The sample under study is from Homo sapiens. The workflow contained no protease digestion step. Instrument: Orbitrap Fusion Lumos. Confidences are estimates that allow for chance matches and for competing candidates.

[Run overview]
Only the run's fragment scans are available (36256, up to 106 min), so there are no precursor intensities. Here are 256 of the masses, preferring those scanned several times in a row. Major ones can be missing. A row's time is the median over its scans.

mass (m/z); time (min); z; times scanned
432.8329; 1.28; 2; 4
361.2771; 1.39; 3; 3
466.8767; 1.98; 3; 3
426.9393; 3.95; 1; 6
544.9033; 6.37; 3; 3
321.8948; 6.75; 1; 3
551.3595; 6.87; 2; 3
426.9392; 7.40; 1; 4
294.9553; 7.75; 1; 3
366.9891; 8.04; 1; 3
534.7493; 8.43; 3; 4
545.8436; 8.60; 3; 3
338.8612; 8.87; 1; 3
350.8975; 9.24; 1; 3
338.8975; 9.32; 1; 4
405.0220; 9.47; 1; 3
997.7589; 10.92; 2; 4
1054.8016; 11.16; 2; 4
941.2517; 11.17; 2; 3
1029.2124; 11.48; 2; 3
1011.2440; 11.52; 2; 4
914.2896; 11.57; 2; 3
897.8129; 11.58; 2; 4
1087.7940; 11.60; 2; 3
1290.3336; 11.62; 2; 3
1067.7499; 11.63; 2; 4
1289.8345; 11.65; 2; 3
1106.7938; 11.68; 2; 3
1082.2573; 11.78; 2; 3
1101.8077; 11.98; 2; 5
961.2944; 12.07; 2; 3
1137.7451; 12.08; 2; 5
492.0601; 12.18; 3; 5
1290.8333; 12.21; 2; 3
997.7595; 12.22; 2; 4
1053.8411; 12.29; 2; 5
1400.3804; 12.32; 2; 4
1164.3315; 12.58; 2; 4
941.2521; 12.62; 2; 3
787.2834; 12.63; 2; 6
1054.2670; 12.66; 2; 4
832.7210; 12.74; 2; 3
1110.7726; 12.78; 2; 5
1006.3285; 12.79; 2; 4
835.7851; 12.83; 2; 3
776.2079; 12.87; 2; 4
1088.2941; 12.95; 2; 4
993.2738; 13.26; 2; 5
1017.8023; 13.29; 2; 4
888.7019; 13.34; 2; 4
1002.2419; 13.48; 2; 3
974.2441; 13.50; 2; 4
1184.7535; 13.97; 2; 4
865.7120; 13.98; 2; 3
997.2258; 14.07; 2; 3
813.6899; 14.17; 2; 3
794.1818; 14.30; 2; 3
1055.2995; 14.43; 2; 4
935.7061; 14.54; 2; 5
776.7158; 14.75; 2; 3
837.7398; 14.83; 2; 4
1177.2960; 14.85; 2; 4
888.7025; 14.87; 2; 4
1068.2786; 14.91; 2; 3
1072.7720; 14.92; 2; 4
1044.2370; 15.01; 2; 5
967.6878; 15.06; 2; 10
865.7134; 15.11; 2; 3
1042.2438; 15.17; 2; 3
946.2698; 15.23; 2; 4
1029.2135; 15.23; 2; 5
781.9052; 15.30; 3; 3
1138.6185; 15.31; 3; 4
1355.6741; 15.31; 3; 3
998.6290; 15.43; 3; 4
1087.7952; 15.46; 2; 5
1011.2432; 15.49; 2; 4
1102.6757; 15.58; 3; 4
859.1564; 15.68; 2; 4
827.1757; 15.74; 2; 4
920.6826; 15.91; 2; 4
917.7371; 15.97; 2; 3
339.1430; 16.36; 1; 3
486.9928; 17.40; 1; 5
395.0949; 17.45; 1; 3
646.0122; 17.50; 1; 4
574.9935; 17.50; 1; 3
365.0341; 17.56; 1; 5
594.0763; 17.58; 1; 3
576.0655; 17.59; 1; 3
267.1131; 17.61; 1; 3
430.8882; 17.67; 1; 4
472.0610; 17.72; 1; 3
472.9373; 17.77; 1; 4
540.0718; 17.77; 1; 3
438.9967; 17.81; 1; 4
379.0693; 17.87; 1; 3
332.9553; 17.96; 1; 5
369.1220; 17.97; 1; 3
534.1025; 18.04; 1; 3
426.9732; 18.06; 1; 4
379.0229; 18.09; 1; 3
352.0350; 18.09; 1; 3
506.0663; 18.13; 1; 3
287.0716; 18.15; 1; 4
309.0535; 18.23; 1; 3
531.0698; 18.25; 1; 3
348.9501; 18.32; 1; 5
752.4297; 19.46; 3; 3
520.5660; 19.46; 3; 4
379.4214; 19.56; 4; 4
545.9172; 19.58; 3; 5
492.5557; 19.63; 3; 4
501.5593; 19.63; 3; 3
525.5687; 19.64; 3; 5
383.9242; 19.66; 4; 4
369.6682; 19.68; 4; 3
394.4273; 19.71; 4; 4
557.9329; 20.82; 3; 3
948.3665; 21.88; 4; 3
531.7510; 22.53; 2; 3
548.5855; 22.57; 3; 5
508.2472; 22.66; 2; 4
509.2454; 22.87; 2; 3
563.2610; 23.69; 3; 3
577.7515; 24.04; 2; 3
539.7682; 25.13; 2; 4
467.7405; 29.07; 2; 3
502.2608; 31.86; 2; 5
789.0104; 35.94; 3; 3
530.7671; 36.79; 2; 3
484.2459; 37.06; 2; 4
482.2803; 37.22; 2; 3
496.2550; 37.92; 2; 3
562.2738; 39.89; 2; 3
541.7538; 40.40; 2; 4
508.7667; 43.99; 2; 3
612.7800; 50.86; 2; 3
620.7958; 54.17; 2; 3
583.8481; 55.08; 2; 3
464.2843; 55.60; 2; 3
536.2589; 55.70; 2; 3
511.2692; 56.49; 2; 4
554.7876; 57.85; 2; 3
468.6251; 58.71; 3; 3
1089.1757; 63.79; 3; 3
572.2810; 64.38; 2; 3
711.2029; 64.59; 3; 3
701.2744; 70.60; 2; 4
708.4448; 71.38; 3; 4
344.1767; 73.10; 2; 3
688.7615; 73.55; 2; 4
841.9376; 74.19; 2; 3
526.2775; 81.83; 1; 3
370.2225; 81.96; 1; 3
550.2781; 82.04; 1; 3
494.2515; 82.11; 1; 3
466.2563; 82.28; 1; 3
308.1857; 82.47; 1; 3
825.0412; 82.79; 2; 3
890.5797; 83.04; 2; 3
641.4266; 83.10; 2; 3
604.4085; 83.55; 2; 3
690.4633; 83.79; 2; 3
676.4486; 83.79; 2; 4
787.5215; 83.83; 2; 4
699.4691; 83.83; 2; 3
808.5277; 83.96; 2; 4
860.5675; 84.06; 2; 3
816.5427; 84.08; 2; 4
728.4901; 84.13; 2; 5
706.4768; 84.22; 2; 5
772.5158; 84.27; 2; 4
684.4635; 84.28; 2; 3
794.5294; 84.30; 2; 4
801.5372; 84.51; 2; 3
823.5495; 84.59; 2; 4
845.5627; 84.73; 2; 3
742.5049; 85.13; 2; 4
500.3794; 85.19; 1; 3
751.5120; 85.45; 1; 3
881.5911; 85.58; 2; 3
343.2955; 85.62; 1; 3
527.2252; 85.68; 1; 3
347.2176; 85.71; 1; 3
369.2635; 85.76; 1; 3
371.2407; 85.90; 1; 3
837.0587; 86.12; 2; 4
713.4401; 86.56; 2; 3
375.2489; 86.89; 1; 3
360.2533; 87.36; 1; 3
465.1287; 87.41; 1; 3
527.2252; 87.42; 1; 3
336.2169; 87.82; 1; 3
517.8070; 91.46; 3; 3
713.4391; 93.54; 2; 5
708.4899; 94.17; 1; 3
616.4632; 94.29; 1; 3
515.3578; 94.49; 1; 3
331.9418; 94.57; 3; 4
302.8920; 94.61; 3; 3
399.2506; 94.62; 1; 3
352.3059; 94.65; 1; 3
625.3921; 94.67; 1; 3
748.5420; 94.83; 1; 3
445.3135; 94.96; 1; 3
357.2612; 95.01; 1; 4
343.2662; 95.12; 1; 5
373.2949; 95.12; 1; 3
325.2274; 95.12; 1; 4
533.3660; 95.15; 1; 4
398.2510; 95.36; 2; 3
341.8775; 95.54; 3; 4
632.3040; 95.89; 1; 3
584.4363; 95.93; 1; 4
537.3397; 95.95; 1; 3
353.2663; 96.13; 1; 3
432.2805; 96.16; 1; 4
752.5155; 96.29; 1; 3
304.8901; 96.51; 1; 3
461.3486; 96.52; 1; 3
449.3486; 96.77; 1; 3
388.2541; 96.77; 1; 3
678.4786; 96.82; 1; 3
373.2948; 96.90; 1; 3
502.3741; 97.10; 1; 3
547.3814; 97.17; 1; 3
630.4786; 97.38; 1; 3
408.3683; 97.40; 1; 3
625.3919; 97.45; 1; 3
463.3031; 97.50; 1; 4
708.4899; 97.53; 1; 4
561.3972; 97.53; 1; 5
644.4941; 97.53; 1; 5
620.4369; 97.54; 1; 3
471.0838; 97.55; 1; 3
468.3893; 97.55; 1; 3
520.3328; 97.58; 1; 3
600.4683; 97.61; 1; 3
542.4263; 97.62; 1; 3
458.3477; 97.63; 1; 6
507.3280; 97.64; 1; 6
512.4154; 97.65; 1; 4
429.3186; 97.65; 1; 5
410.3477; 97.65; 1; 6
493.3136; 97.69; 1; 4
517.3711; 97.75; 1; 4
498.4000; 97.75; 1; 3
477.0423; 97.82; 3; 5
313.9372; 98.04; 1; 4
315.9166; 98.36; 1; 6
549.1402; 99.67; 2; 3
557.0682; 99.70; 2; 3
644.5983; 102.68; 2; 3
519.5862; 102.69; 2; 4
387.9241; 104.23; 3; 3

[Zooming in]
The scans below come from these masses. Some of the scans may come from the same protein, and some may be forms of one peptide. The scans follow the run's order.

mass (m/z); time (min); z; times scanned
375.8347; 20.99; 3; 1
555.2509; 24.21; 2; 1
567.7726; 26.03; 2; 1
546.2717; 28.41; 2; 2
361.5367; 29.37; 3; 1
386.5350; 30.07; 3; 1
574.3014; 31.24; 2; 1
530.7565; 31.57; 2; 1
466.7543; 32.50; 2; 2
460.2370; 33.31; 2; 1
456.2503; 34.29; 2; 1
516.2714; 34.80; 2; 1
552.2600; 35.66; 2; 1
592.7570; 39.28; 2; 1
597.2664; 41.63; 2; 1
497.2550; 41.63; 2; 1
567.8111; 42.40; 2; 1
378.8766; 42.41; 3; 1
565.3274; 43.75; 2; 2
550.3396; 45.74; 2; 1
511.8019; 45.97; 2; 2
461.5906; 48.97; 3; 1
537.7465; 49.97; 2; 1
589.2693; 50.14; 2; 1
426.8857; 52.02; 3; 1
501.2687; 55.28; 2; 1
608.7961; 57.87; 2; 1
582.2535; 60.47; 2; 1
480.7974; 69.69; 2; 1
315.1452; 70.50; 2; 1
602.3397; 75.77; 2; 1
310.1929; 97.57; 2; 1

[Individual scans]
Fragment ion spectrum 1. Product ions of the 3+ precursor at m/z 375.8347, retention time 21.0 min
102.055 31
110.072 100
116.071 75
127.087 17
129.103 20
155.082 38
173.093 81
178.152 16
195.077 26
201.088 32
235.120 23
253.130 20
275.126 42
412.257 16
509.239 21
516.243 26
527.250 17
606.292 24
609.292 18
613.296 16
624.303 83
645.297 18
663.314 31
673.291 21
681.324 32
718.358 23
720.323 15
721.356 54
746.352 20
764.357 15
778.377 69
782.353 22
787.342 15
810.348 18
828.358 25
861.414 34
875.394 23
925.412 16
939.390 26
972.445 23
Ions assigned:
116.071,y1 +P
253.130,y2 +H
527.250,y4 +HH
624.303,y5 +P
721.356,y6 +P
778.377,y7 +G
925.412,y8 +M[Oxidation]
201.088,b2 +AE
235.120,y2-H2O
509.239,y4-H2O
861.414,y8-CH4SO
173.093,a2
127.087,internal GP-CO
155.082,internal GP
275.126,internal HH
606.292,internal PPHHH
102.055,imm E
110.072,imm H
Best candidate: AEM[Oxidation]GPPHHHP, probability 0.99
Source protein: Calcium homeostasis endoplasmic reticulum protein (CHERP, Q8IWX8)

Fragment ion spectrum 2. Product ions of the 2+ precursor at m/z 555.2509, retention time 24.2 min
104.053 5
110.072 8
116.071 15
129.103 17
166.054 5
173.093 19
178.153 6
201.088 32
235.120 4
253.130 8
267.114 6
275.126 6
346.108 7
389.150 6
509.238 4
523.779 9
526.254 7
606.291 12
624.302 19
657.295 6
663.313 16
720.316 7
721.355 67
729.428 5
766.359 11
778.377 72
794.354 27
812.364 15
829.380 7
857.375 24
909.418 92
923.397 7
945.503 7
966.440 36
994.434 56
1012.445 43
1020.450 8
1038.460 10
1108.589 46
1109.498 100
Compared with scan 1, the neutral mass is about 16.00 Da lighter. The peaks in common include that scan's b2, y1, y2, y5, y6 and y7. Shifted by that mass: that scan's y8 to 909.418.
Ions assigned:
116.071,y1 +P
253.130,y2 +H
624.302,y5 +PHH
721.355,y6 +P
778.377,y7 +G
909.418,y8 +M
1038.460,y9 +E
201.088,b2 +AE
389.150,b4 +MG
720.316,b7 +PPH
857.375,b8 +H
994.434,b9 +H
235.120,y2-H2O
509.238,y4-H2O
1020.450,y9-H2O
173.093,a2
829.380,a8
966.440,a9
1109.498,precursor
275.126,internal HH
606.291,internal PPHHH
104.053,imm M
110.072,imm H
Best candidate: AEMGPPHHHP, probability 0.99
Source protein: Calcium homeostasis endoplasmic reticulum protein (CHERP, Q8IWX8)

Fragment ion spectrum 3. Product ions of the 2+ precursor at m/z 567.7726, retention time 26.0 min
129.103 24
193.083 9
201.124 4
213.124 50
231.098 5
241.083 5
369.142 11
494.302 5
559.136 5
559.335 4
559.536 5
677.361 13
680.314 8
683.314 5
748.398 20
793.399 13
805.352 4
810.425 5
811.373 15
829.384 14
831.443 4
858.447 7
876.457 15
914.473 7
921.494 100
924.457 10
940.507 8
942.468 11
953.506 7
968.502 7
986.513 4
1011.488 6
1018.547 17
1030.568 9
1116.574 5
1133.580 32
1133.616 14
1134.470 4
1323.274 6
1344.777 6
Ions assigned:
193.083,y2 +SS
677.361,y6
748.398,y7 +A
876.457,y8 +Q
829.384,b7
942.468,b8 +I
858.447,y8-H2O
241.083,b2-H2O
369.142,b3-H2O
683.314,b6-H2O
811.373,b7-H2O
924.457,b8-H2O
1011.488,b9-H2O
231.098,a2
914.473,a8
Best candidate: EEQASRQISS, probability 0.99
Source protein: Kinesin-like protein KIF2C (KIF2C, Q99661)

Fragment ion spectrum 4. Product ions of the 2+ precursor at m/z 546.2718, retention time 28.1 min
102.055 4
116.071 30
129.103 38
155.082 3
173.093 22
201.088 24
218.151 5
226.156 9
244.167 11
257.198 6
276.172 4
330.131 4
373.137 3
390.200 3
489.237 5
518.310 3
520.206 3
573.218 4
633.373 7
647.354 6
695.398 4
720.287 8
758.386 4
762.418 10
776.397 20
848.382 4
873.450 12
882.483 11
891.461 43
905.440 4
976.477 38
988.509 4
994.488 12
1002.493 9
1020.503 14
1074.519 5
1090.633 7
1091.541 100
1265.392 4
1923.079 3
Ions assigned:
116.071,y1 +P
244.167,y2 +K
633.373,y5 +NFK
762.418,y6 +E
891.461,y7 +E
1020.503,y8 +E
201.088,b2 +AE
330.131,b3 +E
573.218,b5 +EN
720.287,b6 +F
848.382,b7 +K
976.477,b8 +K
226.156,y2-H2O
873.450,y7-H2O
1002.493,y8-H2O
173.093,a2
1091.541,precursor
257.198,internal KK
276.172,internal FK
373.137,internal EEN
518.310,internal NFKK
520.206,internal EENF
102.055,imm E
Best candidate: AEEENFKKP, probability 0.99
Source protein: Mortality factor 4-like protein 2 (MORF4L2, Q15014)

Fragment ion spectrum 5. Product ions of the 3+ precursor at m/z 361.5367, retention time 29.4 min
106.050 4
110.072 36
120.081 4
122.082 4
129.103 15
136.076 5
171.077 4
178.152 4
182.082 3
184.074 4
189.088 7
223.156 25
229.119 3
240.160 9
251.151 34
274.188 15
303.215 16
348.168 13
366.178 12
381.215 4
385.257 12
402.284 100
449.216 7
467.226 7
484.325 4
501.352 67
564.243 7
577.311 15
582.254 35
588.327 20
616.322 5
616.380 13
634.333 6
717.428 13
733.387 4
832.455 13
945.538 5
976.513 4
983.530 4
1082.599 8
Ions assigned:
274.188,y2 +RV
402.284,y3 +K
501.352,y4 +V
616.380,y5 +D
717.428,y6 +T
832.455,y7 +D
945.538,y8 +L
251.151,b2 +HL
366.178,b3 +D
467.226,b4 +T
582.254,b5 +D
385.257,y3-NH3
484.325,y4-NH3
348.168,b3-H2O
449.216,b4-H2O
564.243,b5-H2O
223.156,a2
1082.599,precursor
229.119,internal LD
110.072,imm H
Best candidate: HLDTDVKRV, probability 0.99
Source protein: Chaperone Ric-8A (RIC8A, Q9NPQ8)

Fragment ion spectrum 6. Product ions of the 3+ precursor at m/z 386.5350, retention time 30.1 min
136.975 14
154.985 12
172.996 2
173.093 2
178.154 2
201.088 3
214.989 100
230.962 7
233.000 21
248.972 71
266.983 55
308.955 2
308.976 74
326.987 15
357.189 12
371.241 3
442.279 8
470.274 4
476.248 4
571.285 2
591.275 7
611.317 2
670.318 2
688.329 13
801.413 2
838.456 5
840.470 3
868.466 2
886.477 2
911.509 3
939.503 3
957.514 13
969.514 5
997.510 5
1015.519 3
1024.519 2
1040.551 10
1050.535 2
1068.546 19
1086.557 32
Ions assigned:
476.248,y4
591.275,y5 +D
688.329,y6 +P
801.413,y7 +L
957.514,y8 +R
1086.557,y9 +E
201.088,b2 +AE
357.189,b3 +R
470.274,b4 +L
838.456,b7 +PDR
939.503,b8 +T
1068.546,b9 +E
670.318,y6-H2O
1050.535,b9-H2O
173.093,a2
442.279,a4
911.509,a8
1040.551,a9
Best candidate: AERLPDRTEA, probability 0.99
Source protein: Microtubule-associated protein 1A (MAP1A, P78559)

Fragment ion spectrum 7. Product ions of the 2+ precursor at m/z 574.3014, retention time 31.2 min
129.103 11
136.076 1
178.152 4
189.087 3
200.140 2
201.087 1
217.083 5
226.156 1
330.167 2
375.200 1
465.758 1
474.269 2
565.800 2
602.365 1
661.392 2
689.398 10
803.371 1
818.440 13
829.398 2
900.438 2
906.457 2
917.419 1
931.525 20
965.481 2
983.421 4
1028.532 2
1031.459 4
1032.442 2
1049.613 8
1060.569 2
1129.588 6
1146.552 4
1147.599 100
Ions assigned:
375.200,y3 +REA
474.269,y4 +V
602.365,y5 +K
689.398,y6 +S
818.440,y7 +E
931.525,y8 +I
1060.569,y9 +E
217.083,b2 +SE
330.167,b3 +I
201.087,y2-H2O
189.087,a2
1147.599,precursor
Best candidate: SEIESKVREA, probability 0.99
Source protein: Clathrin interactor 1 (CLINT1, Q14677)

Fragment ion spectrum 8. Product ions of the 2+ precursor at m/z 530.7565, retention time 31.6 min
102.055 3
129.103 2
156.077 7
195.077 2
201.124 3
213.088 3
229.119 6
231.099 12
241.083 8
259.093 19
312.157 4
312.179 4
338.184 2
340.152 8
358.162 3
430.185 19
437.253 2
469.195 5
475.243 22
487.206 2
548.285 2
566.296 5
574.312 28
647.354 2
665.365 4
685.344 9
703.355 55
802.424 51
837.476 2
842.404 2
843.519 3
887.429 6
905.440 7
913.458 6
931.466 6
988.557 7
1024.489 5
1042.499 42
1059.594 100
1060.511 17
Ions assigned:
156.077,y1 +H
312.179,y2 +R
475.243,y3 +Y
574.312,y4 +V
703.355,y5 +E
802.424,y6 +V
931.466,y7 +E
259.093,b2 +EE
358.162,b3 +V
487.206,b4 +E
905.440,b7 +VYR
685.344,y5-H2O
913.458,y7-H2O
241.083,b2-H2O
340.152,b3-H2O
469.195,b4-H2O
887.429,b7-H2O
102.055,a1
231.099,a2
1060.511,precursor
201.124,internal EV-CO
229.119,internal EV
548.285,internal EVYR
Best candidate: EEVEVYRH, probability 0.99
Source protein: Transmembrane protein 201 (TMEM201, Q5SNT2)

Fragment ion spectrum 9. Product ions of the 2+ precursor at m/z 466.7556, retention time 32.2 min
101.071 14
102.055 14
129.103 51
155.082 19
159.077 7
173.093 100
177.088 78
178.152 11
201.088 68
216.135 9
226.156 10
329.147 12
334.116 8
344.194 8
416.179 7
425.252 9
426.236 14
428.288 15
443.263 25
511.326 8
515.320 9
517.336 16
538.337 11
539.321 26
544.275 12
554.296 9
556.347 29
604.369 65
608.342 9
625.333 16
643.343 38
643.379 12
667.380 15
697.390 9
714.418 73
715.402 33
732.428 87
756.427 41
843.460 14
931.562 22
Ions assigned:
177.088,y2 +SA
517.336,y5 +KVL
604.369,y6 +S
732.428,y7 +Q
201.088,b2 +AE
329.147,b3 +Q
416.179,b4 +S
544.275,b5 +K
643.343,b6 +V
756.427,b7 +L
843.460,b8 +S
159.077,y2-H2O
714.418,y7-H2O
715.402,y7-NH3
625.333,b6-H2O
173.093,a2
216.135,internal SK
344.194,internal QSK
428.288,internal SKVL
443.263,internal QSKV
101.071,imm Q
102.055,imm E
Best candidate: AEQSKVLSA, probability 0.99
Source protein: E3 ubiquitin-protein ligase TRIM47 (TRIM47, Q96LD4)

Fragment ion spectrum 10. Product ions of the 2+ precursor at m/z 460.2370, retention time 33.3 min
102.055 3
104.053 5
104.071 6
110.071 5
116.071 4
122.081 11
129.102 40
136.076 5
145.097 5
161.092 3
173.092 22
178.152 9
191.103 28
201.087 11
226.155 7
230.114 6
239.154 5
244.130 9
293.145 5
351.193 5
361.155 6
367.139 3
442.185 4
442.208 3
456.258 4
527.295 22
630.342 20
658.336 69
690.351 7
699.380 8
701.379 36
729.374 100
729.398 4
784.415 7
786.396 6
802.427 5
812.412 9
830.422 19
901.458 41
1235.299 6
Ions assigned:
191.103,y2 +TA
201.087,b2 +AE
456.258,b4 +RV
527.295,b5 +A
658.336,b6 +M
729.374,b7 +A
830.422,b8 +T
244.130,y3-H2O
701.379,y7-H2O
351.193,y7-H2O^2+
812.412,b8-H2O
173.092,a2
630.342,a6
802.427,a8
102.055,imm E
104.053,imm M
Best candidate: AERVAMATA, probability 0.99
Source protein: Probable E3 ubiquitin-protein ligase MID2 (MID2, Q9UJV3)

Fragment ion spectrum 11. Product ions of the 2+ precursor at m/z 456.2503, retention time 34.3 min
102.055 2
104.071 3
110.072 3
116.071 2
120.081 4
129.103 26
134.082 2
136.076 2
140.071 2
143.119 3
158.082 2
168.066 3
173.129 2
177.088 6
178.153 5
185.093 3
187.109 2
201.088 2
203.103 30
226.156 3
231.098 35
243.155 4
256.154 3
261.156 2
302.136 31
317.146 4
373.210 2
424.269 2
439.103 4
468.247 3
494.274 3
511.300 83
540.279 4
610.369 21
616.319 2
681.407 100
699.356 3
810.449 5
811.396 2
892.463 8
Ions assigned:
187.109,y2 +PA
511.300,y5 +PRA
256.154,y5^2+
610.369,y6 +V
681.407,y7 +A
810.449,y8 +E
231.098,b2 +TE
302.136,b3 +A
494.274,y5-NH3
203.103,a2
201.088,internal EA
424.269,internal AVPR
102.055,imm E
Best candidate: TEAVPRAPA, probability 0.99
Source protein: Receptor expression-enhancing protein 4 (REEP4, Q9H6H4)

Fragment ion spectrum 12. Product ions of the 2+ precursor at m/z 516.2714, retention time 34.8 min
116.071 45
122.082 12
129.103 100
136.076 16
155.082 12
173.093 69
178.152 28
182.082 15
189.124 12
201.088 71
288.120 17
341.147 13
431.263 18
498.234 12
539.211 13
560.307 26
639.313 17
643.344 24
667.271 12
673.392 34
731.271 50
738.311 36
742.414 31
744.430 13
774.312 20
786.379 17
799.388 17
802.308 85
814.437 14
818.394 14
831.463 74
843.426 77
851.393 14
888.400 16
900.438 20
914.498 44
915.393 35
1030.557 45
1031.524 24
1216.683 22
Ions assigned:
189.124,y2 +VA
431.263,y4 +KN
560.307,y5 +E
673.392,y6 +L
744.430,y7 +A
831.463,y8 +S
201.088,b2 +AE
288.120,b3 +S
843.426,b8
814.437,y8-NH3
341.147,b4-H2O
173.093,a2
Best candidate: AESALEKNVA, probability 0.95
Source protein: RILP-like protein 1 (RILPL1, Q5EBL4)

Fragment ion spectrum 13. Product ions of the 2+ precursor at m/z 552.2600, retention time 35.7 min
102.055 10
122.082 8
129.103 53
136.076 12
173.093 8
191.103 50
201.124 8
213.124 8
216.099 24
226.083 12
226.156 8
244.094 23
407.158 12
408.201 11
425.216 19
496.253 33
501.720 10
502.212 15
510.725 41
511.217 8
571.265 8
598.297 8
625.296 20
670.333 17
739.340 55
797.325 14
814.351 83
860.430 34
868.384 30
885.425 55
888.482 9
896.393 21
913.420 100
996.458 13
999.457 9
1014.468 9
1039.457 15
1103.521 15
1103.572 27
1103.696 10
Ions assigned:
191.103,y2 +TA
598.297,y6
860.430,y8 +YV
244.094,b2 +NE
407.158,b3 +Y
814.351,b7
913.420,b8 +V
1014.468,b9 +T
173.093,y2-H2O
226.083,b2-H2O
797.325,b7-NH3
896.393,b8-NH3
996.458,b9-H2O
216.099,a2
885.425,a8
1103.521,precursor
201.124,internal VT
408.201,internal VHGN
102.055,imm E
136.076,imm Y
Best candidate: NEYVHGNVTA, probability 0.99
Source protein: Serine/threonine-protein kinase VRK3 (VRK3, Q8IV63)

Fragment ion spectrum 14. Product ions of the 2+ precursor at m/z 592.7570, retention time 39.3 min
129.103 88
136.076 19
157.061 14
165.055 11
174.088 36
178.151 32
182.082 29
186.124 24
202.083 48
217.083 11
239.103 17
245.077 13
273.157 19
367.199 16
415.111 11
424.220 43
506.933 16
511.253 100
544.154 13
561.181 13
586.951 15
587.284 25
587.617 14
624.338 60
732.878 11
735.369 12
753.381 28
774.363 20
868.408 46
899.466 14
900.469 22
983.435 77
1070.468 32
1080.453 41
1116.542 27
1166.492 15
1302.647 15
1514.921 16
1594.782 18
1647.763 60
Ions assigned:
182.082,y1 +Y
239.103,y2 +G
367.199,y3 +K
424.220,y4 +G
511.253,y5 +S
624.338,y6 +L
753.381,y7 +E
868.408,y8 +D
983.435,y9 +D
1070.468,y10 +S
202.083,b2 +NS
561.181,b5 +DDE
735.369,y7-H2O
415.111,b4-NH3
544.154,b5-NH3
174.088,a2
186.124,internal GK
217.083,internal DE-CO
245.077,internal DE
273.157,internal SGK
136.076,imm Y
Best candidate: NSDDELSGKGY, probability 0.99
Source protein: TATA element modulatory factor (TMF1, P82094)

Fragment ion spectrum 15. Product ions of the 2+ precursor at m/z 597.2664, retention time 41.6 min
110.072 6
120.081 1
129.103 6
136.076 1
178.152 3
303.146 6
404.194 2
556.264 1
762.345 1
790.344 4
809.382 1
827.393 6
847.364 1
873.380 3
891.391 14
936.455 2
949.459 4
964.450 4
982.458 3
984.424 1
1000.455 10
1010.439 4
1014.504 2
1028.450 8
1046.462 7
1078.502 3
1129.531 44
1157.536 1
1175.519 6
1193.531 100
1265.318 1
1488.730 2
Ions assigned:
303.146,y2 +HF
404.194,y3 +T
949.459,y7
1078.502,y8 +E
790.344,b6
891.391,b7 +T
1028.450,b8 +H
1014.504,y8-CH4SO
827.393,b7-CH4SO
873.380,b7-H2O
964.450,b8-CH4SO
1010.439,b8-H2O
762.345,a6
1000.455,a8
1193.531,precursor
110.072,imm H
120.081,imm F
Best candidate: DEERM[Oxidation]ITHF, probability 0.99
Source protein: Transmembrane protein 87A (TMEM87A, Q8NBN3)

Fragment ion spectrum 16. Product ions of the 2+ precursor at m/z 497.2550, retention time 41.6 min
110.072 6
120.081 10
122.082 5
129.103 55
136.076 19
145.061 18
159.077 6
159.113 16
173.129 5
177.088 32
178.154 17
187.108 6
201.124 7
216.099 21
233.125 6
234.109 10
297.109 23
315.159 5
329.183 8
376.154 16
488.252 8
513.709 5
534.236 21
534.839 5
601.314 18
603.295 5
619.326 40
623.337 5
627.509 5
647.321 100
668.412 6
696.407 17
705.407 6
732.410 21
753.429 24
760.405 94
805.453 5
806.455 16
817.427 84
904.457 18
Ions assigned:
177.088,y2 +SA
234.109,y3 +G
534.236,b4
647.321,b5 +I
760.405,b6 +L
817.427,b7 +G
904.457,b8 +S
159.077,y2-H2O
216.099,y3-H2O
329.183,y4-H2O
315.159,b5-H2O^2+
696.407,b6-CH4SO
753.429,b7-CH4SO
619.326,a5
732.410,a6
488.252,precursor-H2O^2+
145.061,internal GS
Best candidate: REM[Oxidation]TILGSA, probability 0.99
Source protein: Heat shock 70 kDa protein 13 (HSPA13, P48723)

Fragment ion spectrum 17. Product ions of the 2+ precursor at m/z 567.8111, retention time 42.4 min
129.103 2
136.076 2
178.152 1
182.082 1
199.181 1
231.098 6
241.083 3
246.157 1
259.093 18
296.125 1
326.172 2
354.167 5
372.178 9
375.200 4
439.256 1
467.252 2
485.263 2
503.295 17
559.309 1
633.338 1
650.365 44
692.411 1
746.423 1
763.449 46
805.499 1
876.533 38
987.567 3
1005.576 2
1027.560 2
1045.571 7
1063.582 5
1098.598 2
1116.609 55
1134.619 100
Ions assigned:
246.157,y2 +RA
375.200,y3 +E
503.295,y4 +K
650.365,y5 +F
763.449,y6 +L
876.533,y7 +I
1005.576,y8 +E
259.093,b2 +EE
372.178,b3 +I
485.263,b4 +L
1045.571,b8
633.338,y5-NH3
746.423,y6-NH3
987.567,y8-H2O
241.083,b2-H2O
354.167,b3-H2O
467.252,b4-H2O
1027.560,b8-H2O
231.098,a2
1134.619,precursor
Best candidate: EEILFKERA, probability 0.99
Source protein: E3 SUMO-protein ligase RanBP2 (RANBP2, P49792)

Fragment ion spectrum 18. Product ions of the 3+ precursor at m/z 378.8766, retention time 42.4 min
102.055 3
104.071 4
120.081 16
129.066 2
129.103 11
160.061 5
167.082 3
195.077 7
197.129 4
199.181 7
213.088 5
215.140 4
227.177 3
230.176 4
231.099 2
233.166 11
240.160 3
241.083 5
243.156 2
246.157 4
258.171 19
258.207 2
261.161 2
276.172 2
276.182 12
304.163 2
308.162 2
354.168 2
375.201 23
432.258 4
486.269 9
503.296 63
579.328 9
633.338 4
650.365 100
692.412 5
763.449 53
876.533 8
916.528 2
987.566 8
Same neutral mass as scan 17, in a different charge state and at about the same time. Shared peaks include that scan's y2, y3, y4, y5, y6 and y7.
Ions assigned:
246.157,y2 +RA
375.201,y3 +E
503.296,y4 +K
650.365,y5 +F
763.449,y6 +L
876.533,y7 +I
486.269,y4-NH3
633.338,y5-NH3
987.566,y8-H2O
241.083,b2-H2O
354.168,b3-H2O
102.055,a1
231.099,a2
199.181,internal IL-CO
227.177,internal IL
233.166,internal LF-CO
261.161,internal LF
276.172,internal FK
120.081,imm F
Best candidate: EEILFKERA, probability 0.99
Source protein: E3 SUMO-protein ligase RanBP2 (RANBP2, P49792)

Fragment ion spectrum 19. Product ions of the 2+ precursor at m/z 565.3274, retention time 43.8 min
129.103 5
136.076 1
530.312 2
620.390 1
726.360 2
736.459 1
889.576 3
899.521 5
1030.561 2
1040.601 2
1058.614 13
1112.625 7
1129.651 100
Ions assigned:
620.390,y5
889.576,y7 +IR
1040.601,b8
1129.651,precursor
Best candidate: [Gln->pyro-Glu]-QEIRKVFRA, probability 0.90
Source protein: Nicotinate phosphoribosyltransferase (NAPRT, Q6XQN6)

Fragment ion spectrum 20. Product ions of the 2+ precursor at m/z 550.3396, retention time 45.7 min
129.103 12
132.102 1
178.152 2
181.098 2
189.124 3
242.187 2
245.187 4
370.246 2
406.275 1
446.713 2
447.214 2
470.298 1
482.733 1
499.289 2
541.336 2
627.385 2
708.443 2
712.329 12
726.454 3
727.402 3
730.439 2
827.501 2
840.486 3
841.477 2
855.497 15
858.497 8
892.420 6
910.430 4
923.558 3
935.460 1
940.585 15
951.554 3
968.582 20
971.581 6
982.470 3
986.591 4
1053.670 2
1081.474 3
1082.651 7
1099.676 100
Ions assigned:
132.102,y1 +L
245.187,y2 +L
730.439,y6
858.497,y7 +Q
971.581,y8 +L
242.187,b2 +KL
370.246,b3 +Q
499.289,b4 +E
627.385,b5 +K
726.454,b6 +V
855.497,b7 +E
968.582,b8 +L
840.486,y7-H2O
841.477,y7-NH3
708.443,b6-H2O
951.554,b8-NH3
827.501,a7
940.585,a8
541.336,precursor-H2O^2+
1099.676,precursor
470.298,internal KVEL
Best candidate: KLQEKVELL, probability 0.99
Source protein: E3 ubiquitin-protein ligase BRE1A (RNF20, Q5VTR2)

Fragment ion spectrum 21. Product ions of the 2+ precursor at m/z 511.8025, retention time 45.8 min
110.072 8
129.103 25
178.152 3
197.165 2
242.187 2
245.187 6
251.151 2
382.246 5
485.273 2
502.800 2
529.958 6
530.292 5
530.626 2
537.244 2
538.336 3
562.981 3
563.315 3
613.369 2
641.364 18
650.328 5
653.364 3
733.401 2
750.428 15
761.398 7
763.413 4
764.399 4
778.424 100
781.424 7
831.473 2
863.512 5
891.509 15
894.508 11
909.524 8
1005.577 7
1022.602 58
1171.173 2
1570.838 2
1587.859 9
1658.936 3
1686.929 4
Ions assigned:
245.187,y2 +II
382.246,y3 +H
538.336,y5 +GV
653.364,y6 +D
781.424,y7 +Q
894.508,y8 +L
242.187,b2 +KL
485.273,b4 +QD
641.364,b6 +GV
778.424,b7 +H
891.509,b8 +I
763.413,y7-H2O
764.399,y7-NH3
761.398,b7-NH3
613.369,a6
750.428,a7
863.512,a8
502.800,precursor-H2O^2+
1022.602,precursor
251.151,internal HI
110.072,imm H
Best candidate: KLQDGVHII, probability 0.99
Source protein: Probable U3 small nucleolar RNA-associated protein 11 (UTP11, Q9Y3A2)

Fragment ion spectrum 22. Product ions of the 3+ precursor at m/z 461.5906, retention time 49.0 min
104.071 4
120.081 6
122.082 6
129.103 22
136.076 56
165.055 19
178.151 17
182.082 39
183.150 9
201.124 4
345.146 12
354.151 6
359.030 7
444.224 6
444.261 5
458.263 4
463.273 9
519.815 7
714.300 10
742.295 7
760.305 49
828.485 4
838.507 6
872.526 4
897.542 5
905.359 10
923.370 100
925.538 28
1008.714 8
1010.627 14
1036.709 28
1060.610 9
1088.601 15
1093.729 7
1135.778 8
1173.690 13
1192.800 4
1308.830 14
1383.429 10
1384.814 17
Ions assigned:
182.082,y1 +Y
345.146,y2 +Y
201.124,b2 +IS
458.263,b4 +EK
828.485,b7 +IKE
925.538,b8 +P
463.273,b8^2+
519.815,b9^2+ +L
897.542,a8
136.076,imm Y
Best candidate: ISEKIKEPLYY, probability 0.99
Source protein: NudC domain-containing protein 1 (NUDCD1, Q96RS6)

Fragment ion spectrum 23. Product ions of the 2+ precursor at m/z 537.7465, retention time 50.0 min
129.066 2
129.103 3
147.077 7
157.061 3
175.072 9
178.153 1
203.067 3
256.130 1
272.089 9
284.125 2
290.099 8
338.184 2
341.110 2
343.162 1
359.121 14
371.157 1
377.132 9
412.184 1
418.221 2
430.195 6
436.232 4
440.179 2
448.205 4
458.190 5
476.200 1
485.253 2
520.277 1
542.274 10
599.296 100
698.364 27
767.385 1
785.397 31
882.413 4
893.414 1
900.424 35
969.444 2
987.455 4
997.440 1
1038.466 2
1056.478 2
Ions assigned:
338.184,y2 +RY
485.253,y3 +F
542.274,y4 +G
599.296,y5 +G
698.364,y6 +V
785.397,y7 +S
900.424,y8 +D
987.455,y9 +S
175.072,b2 +SS
290.099,b3 +D
377.132,b4 +S
476.200,b5 +V
893.414,b9
767.385,y7-H2O
882.413,y8-H2O
969.444,y9-H2O
157.061,b2-H2O
272.089,b3-H2O
359.121,b4-H2O
458.190,b5-H2O
147.077,a2
448.205,a5
203.067,internal SD
418.221,internal GGFR
Best candidate: SSDSVGGFRY, probability 0.99
Source protein: Clathrin interactor 1 (CLINT1, Q14677)

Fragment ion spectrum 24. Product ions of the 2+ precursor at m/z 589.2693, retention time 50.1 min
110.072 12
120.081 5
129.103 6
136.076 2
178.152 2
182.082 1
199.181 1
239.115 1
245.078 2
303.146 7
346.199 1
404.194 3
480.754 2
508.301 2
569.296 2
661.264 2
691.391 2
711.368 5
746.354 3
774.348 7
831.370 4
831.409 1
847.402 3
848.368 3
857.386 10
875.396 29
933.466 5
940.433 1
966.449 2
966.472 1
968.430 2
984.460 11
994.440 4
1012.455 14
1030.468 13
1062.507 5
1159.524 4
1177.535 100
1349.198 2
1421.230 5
Compared with scan 15, this peptide measures about 15.99 Da lighter. The peaks in common include that scan's y2 and y3. Moved by the same mass: scan 15's b6 to 774.348, b7 to 875.396, b8 to 1012.455, y7 to 933.466, y8 to 1062.507.
Ions assigned:
303.146,y2 +HF
404.194,y3 +T
933.466,y7
1062.507,y8 +E
245.078,b2 +DE
661.264,b5 +ERM
774.348,b6 +I
875.396,b7 +T
1012.455,b8 +H
857.386,b7-H2O
994.440,b8-H2O
746.354,a6
847.402,a7
984.460,a8
1177.535,precursor
110.072,imm H
120.081,imm F
Best candidate: DEERMITHF, probability 0.99
Source protein: Transmembrane protein 87A (TMEM87A, Q8NBN3)

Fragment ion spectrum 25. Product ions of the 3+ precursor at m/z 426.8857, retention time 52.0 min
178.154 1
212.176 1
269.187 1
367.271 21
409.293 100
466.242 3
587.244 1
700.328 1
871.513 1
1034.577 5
Ions assigned:
466.242,y3 +QRY
1034.577,y8
587.244,b5
700.328,b6 +L
Best candidate: DEARDLIQRY, probability 0.90
Source protein: Pre-mRNA-processing-splicing factor 8 (PRPF8, Q6P2Q9)

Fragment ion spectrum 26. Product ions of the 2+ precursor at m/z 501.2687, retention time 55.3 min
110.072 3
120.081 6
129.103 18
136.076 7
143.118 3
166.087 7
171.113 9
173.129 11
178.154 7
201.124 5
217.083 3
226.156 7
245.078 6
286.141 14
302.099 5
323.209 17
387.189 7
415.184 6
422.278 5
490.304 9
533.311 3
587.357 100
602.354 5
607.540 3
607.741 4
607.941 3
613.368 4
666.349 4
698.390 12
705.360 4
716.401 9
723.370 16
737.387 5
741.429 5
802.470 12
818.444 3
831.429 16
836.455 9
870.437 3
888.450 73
Ions assigned:
166.087,y1 +F
490.304,y4 +PKV
587.357,y5 +P
716.401,y6 +E
831.429,y7 +D
888.450,y8 +G
171.113,b2 +IG
286.141,b3 +D
415.184,b4 +E
737.387,b7 +PPK
836.455,b8 +V
698.390,y6-H2O
870.437,y8-H2O
818.444,b8-H2O
143.118,a2
387.189,a4
217.083,internal DE-CO
226.156,internal PK
245.078,internal DE
302.099,internal GDE
323.209,internal PPK
422.278,internal PPKV
120.081,imm F
Best candidate: IGDEPPKVF, probability 0.99
Source protein: Myeloid leukemia factor 1 (MLF1, P58340)

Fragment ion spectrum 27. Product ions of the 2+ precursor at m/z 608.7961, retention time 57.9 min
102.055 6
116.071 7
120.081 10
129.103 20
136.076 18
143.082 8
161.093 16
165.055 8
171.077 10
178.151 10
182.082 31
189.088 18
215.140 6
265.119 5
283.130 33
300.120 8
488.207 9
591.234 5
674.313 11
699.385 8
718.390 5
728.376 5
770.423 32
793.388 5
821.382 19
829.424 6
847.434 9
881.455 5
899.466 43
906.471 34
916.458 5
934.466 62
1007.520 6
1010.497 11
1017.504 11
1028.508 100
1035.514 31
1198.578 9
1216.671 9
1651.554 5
Ions assigned:
182.082,y1 +Y
283.130,y2 +T
699.385,y5 +RFL
770.423,y6 +A
899.466,y7 +E
1028.508,y8 +E
189.088,b2 +ST
674.313,b6
821.382,b7 +F
934.466,b8 +L
1035.514,b9 +T
265.119,y2-H2O
881.455,y7-H2O
1010.497,y8-H2O
171.077,b2-H2O
300.120,b3-H2O
916.458,b8-H2O
1017.504,b9-H2O
161.093,a2
793.388,a7
906.471,a8
1007.520,a9
215.140,internal LT
102.055,imm E
120.081,imm F
136.076,imm Y
Best candidate: STEEARFLTY, probability 0.99
Source protein: Baculoviral IAP repeat-containing protein 2 (BIRC2, Q13490)

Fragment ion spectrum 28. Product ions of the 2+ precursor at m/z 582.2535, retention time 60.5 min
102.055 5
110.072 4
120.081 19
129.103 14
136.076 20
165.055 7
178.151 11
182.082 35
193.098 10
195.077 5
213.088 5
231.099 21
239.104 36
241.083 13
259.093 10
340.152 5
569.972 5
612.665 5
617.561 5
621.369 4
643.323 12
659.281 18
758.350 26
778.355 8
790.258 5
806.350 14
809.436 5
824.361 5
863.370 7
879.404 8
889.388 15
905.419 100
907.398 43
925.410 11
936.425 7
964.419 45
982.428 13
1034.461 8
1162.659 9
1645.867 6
Ions assigned:
182.082,y1 +Y
239.104,y2 +G
340.152,y3 +T
643.323,y5 +RF
758.350,y6 +D
905.419,y7 +F
1034.461,y8 +E
259.093,b2 +EE
824.361,b6
925.410,b7 +T
982.428,b8 +G
241.083,b2-H2O
659.281,b5-H2O
806.350,b6-H2O
907.398,b7-H2O
964.419,b8-H2O
102.055,a1
231.099,a2
120.081,imm F
136.076,imm Y
Best candidate: EEFDRFTGY, probability 0.99
Source protein: Dipeptidyl peptidase 9 (DPP9, Q86TI2)

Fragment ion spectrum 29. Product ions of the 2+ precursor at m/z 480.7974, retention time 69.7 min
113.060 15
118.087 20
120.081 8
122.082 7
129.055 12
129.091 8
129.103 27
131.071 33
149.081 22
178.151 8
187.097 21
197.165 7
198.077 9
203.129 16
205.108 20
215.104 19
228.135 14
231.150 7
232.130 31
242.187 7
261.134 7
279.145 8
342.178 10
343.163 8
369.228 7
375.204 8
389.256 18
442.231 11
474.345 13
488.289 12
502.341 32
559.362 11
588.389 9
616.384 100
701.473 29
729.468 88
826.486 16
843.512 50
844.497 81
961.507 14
Ions assigned:
118.087,y1 +V
232.130,y2 +N
242.187,b2 +KL
389.256,b3 +F
502.341,b4 +I
559.362,b5 +G
616.384,b6 +G
729.468,b7 +L
843.512,b8 +N
215.104,y2-NH3
442.231,y5-NH3
826.486,b8-NH3
474.345,a4
588.389,a6
701.473,a7
228.135,internal LN
342.178,internal GGLN
375.204,internal FIGG
120.081,imm F
Best candidate: KLFIGGLNV, probability 0.99
Source protein: Heterogeneous nuclear ribonucleoprotein A0 (HNRNPA0, Q13151)

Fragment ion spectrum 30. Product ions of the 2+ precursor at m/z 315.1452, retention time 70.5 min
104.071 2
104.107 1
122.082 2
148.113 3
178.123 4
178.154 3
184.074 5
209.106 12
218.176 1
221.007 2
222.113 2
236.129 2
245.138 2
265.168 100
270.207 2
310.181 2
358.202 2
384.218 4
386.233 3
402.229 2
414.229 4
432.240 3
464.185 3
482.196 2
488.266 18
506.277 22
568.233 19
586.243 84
Ions assigned: -
Best candidate: no reliable match

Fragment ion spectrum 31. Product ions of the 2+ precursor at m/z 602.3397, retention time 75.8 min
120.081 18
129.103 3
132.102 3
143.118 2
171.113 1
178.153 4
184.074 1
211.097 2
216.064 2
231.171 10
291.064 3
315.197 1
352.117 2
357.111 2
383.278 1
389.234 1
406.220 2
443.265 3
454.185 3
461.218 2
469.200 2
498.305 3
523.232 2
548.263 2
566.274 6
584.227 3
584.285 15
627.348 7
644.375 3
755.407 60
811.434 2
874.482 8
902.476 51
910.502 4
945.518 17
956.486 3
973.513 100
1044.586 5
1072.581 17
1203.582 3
Ions assigned:
132.102,y1 +L
231.171,y2 +V
383.278,b3 +RLL
498.305,b4 +D
627.348,b5 +E
755.407,b6 +Q
902.476,b7 +F
973.513,b8 +A
1072.581,b9 +V
956.486,b8-NH3
874.482,a7
945.518,a8
1044.586,a9
143.118,internal AV-CO
171.113,internal AV
120.081,imm F
Best candidate: RLLDEQFAVL, probability 0.99
Source protein: Huntingtin-interacting protein 1-related protein (HIP1R, O75146)

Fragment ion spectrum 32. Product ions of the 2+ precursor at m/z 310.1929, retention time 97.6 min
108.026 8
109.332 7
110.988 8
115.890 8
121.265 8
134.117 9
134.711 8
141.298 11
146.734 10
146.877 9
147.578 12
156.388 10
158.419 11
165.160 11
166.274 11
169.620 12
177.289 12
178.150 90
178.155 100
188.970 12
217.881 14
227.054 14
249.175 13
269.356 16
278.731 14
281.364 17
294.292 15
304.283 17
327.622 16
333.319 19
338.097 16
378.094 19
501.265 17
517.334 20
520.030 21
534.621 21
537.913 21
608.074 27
Ions assigned: -
Best candidate: unassigned

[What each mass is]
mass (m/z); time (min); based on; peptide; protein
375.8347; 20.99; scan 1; AEM[Oxidation]GPPHHHP; CHERP
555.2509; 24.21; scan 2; AEMGPPHHHP; CHERP
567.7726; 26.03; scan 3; EEQASRQISS; KIF2C
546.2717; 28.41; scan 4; AEEENFKKP; MORF4L2
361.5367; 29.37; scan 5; HLDTDVKRV; RIC8A
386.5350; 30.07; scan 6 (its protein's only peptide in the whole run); AERLPDRTEA; MAP1A (rests on one peptide)
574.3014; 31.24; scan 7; SEIESKVREA; CLINT1
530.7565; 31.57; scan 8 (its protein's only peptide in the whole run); EEVEVYRH; TMEM201 (rests on one peptide)
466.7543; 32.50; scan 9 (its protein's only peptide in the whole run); AEQSKVLSA; TRIM47 (rests on one peptide)
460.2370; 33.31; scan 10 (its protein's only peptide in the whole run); AERVAMATA; MID2 (rests on one peptide)
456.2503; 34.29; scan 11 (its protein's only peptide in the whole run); TEAVPRAPA; REEP4 (rests on one peptide)
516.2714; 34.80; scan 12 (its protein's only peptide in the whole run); AESALEKNVA; RILPL1 (rests on one peptide)
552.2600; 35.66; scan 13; NEYVHGNVTA; VRK3
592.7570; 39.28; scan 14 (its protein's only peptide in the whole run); NSDDELSGKGY; TMF1 (rests on one peptide)
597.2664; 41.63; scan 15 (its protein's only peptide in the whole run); DEERM[Oxidation]ITHF; TMEM87A (rests on one peptide)
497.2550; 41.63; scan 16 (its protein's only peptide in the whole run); REM[Oxidation]TILGSA; HSPA13 (rests on one peptide)
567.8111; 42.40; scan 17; EEILFKERA; RANBP2
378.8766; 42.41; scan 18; EEILFKERA; RANBP2
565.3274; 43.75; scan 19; [Gln->pyro-Glu]-QEIRKVFRA; NAPRT
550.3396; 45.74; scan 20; KLQEKVELL; RNF20
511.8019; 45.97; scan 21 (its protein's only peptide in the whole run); KLQDGVHII; UTP11 (rests on one peptide)
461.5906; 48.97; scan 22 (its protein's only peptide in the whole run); ISEKIKEPLYY; NUDCD1 (rests on one peptide)
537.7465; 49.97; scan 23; SSDSVGGFRY; CLINT1
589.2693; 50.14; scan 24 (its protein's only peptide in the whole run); DEERMITHF; TMEM87A (rests on one peptide)
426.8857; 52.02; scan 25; DEARDLIQRY; PRPF8
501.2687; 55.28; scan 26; IGDEPPKVF; MLF1
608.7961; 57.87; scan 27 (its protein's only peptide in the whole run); STEEARFLTY; BIRC2 (rests on one peptide)
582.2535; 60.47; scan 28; EEFDRFTGY; DPP9
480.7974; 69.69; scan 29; KLFIGGLNV; HNRNPA0
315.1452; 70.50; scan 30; unassigned; -
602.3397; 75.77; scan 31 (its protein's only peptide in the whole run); RLLDEQFAVL; HIP1R (rests on one peptide)
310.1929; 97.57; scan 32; unassigned; -

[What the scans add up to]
- Scans 7 and 23: 2 peptides of Clathrin interactor 1 (CLINT1, Q14677). These scans cover residues 22-31 and 163-172 of its 625 residues.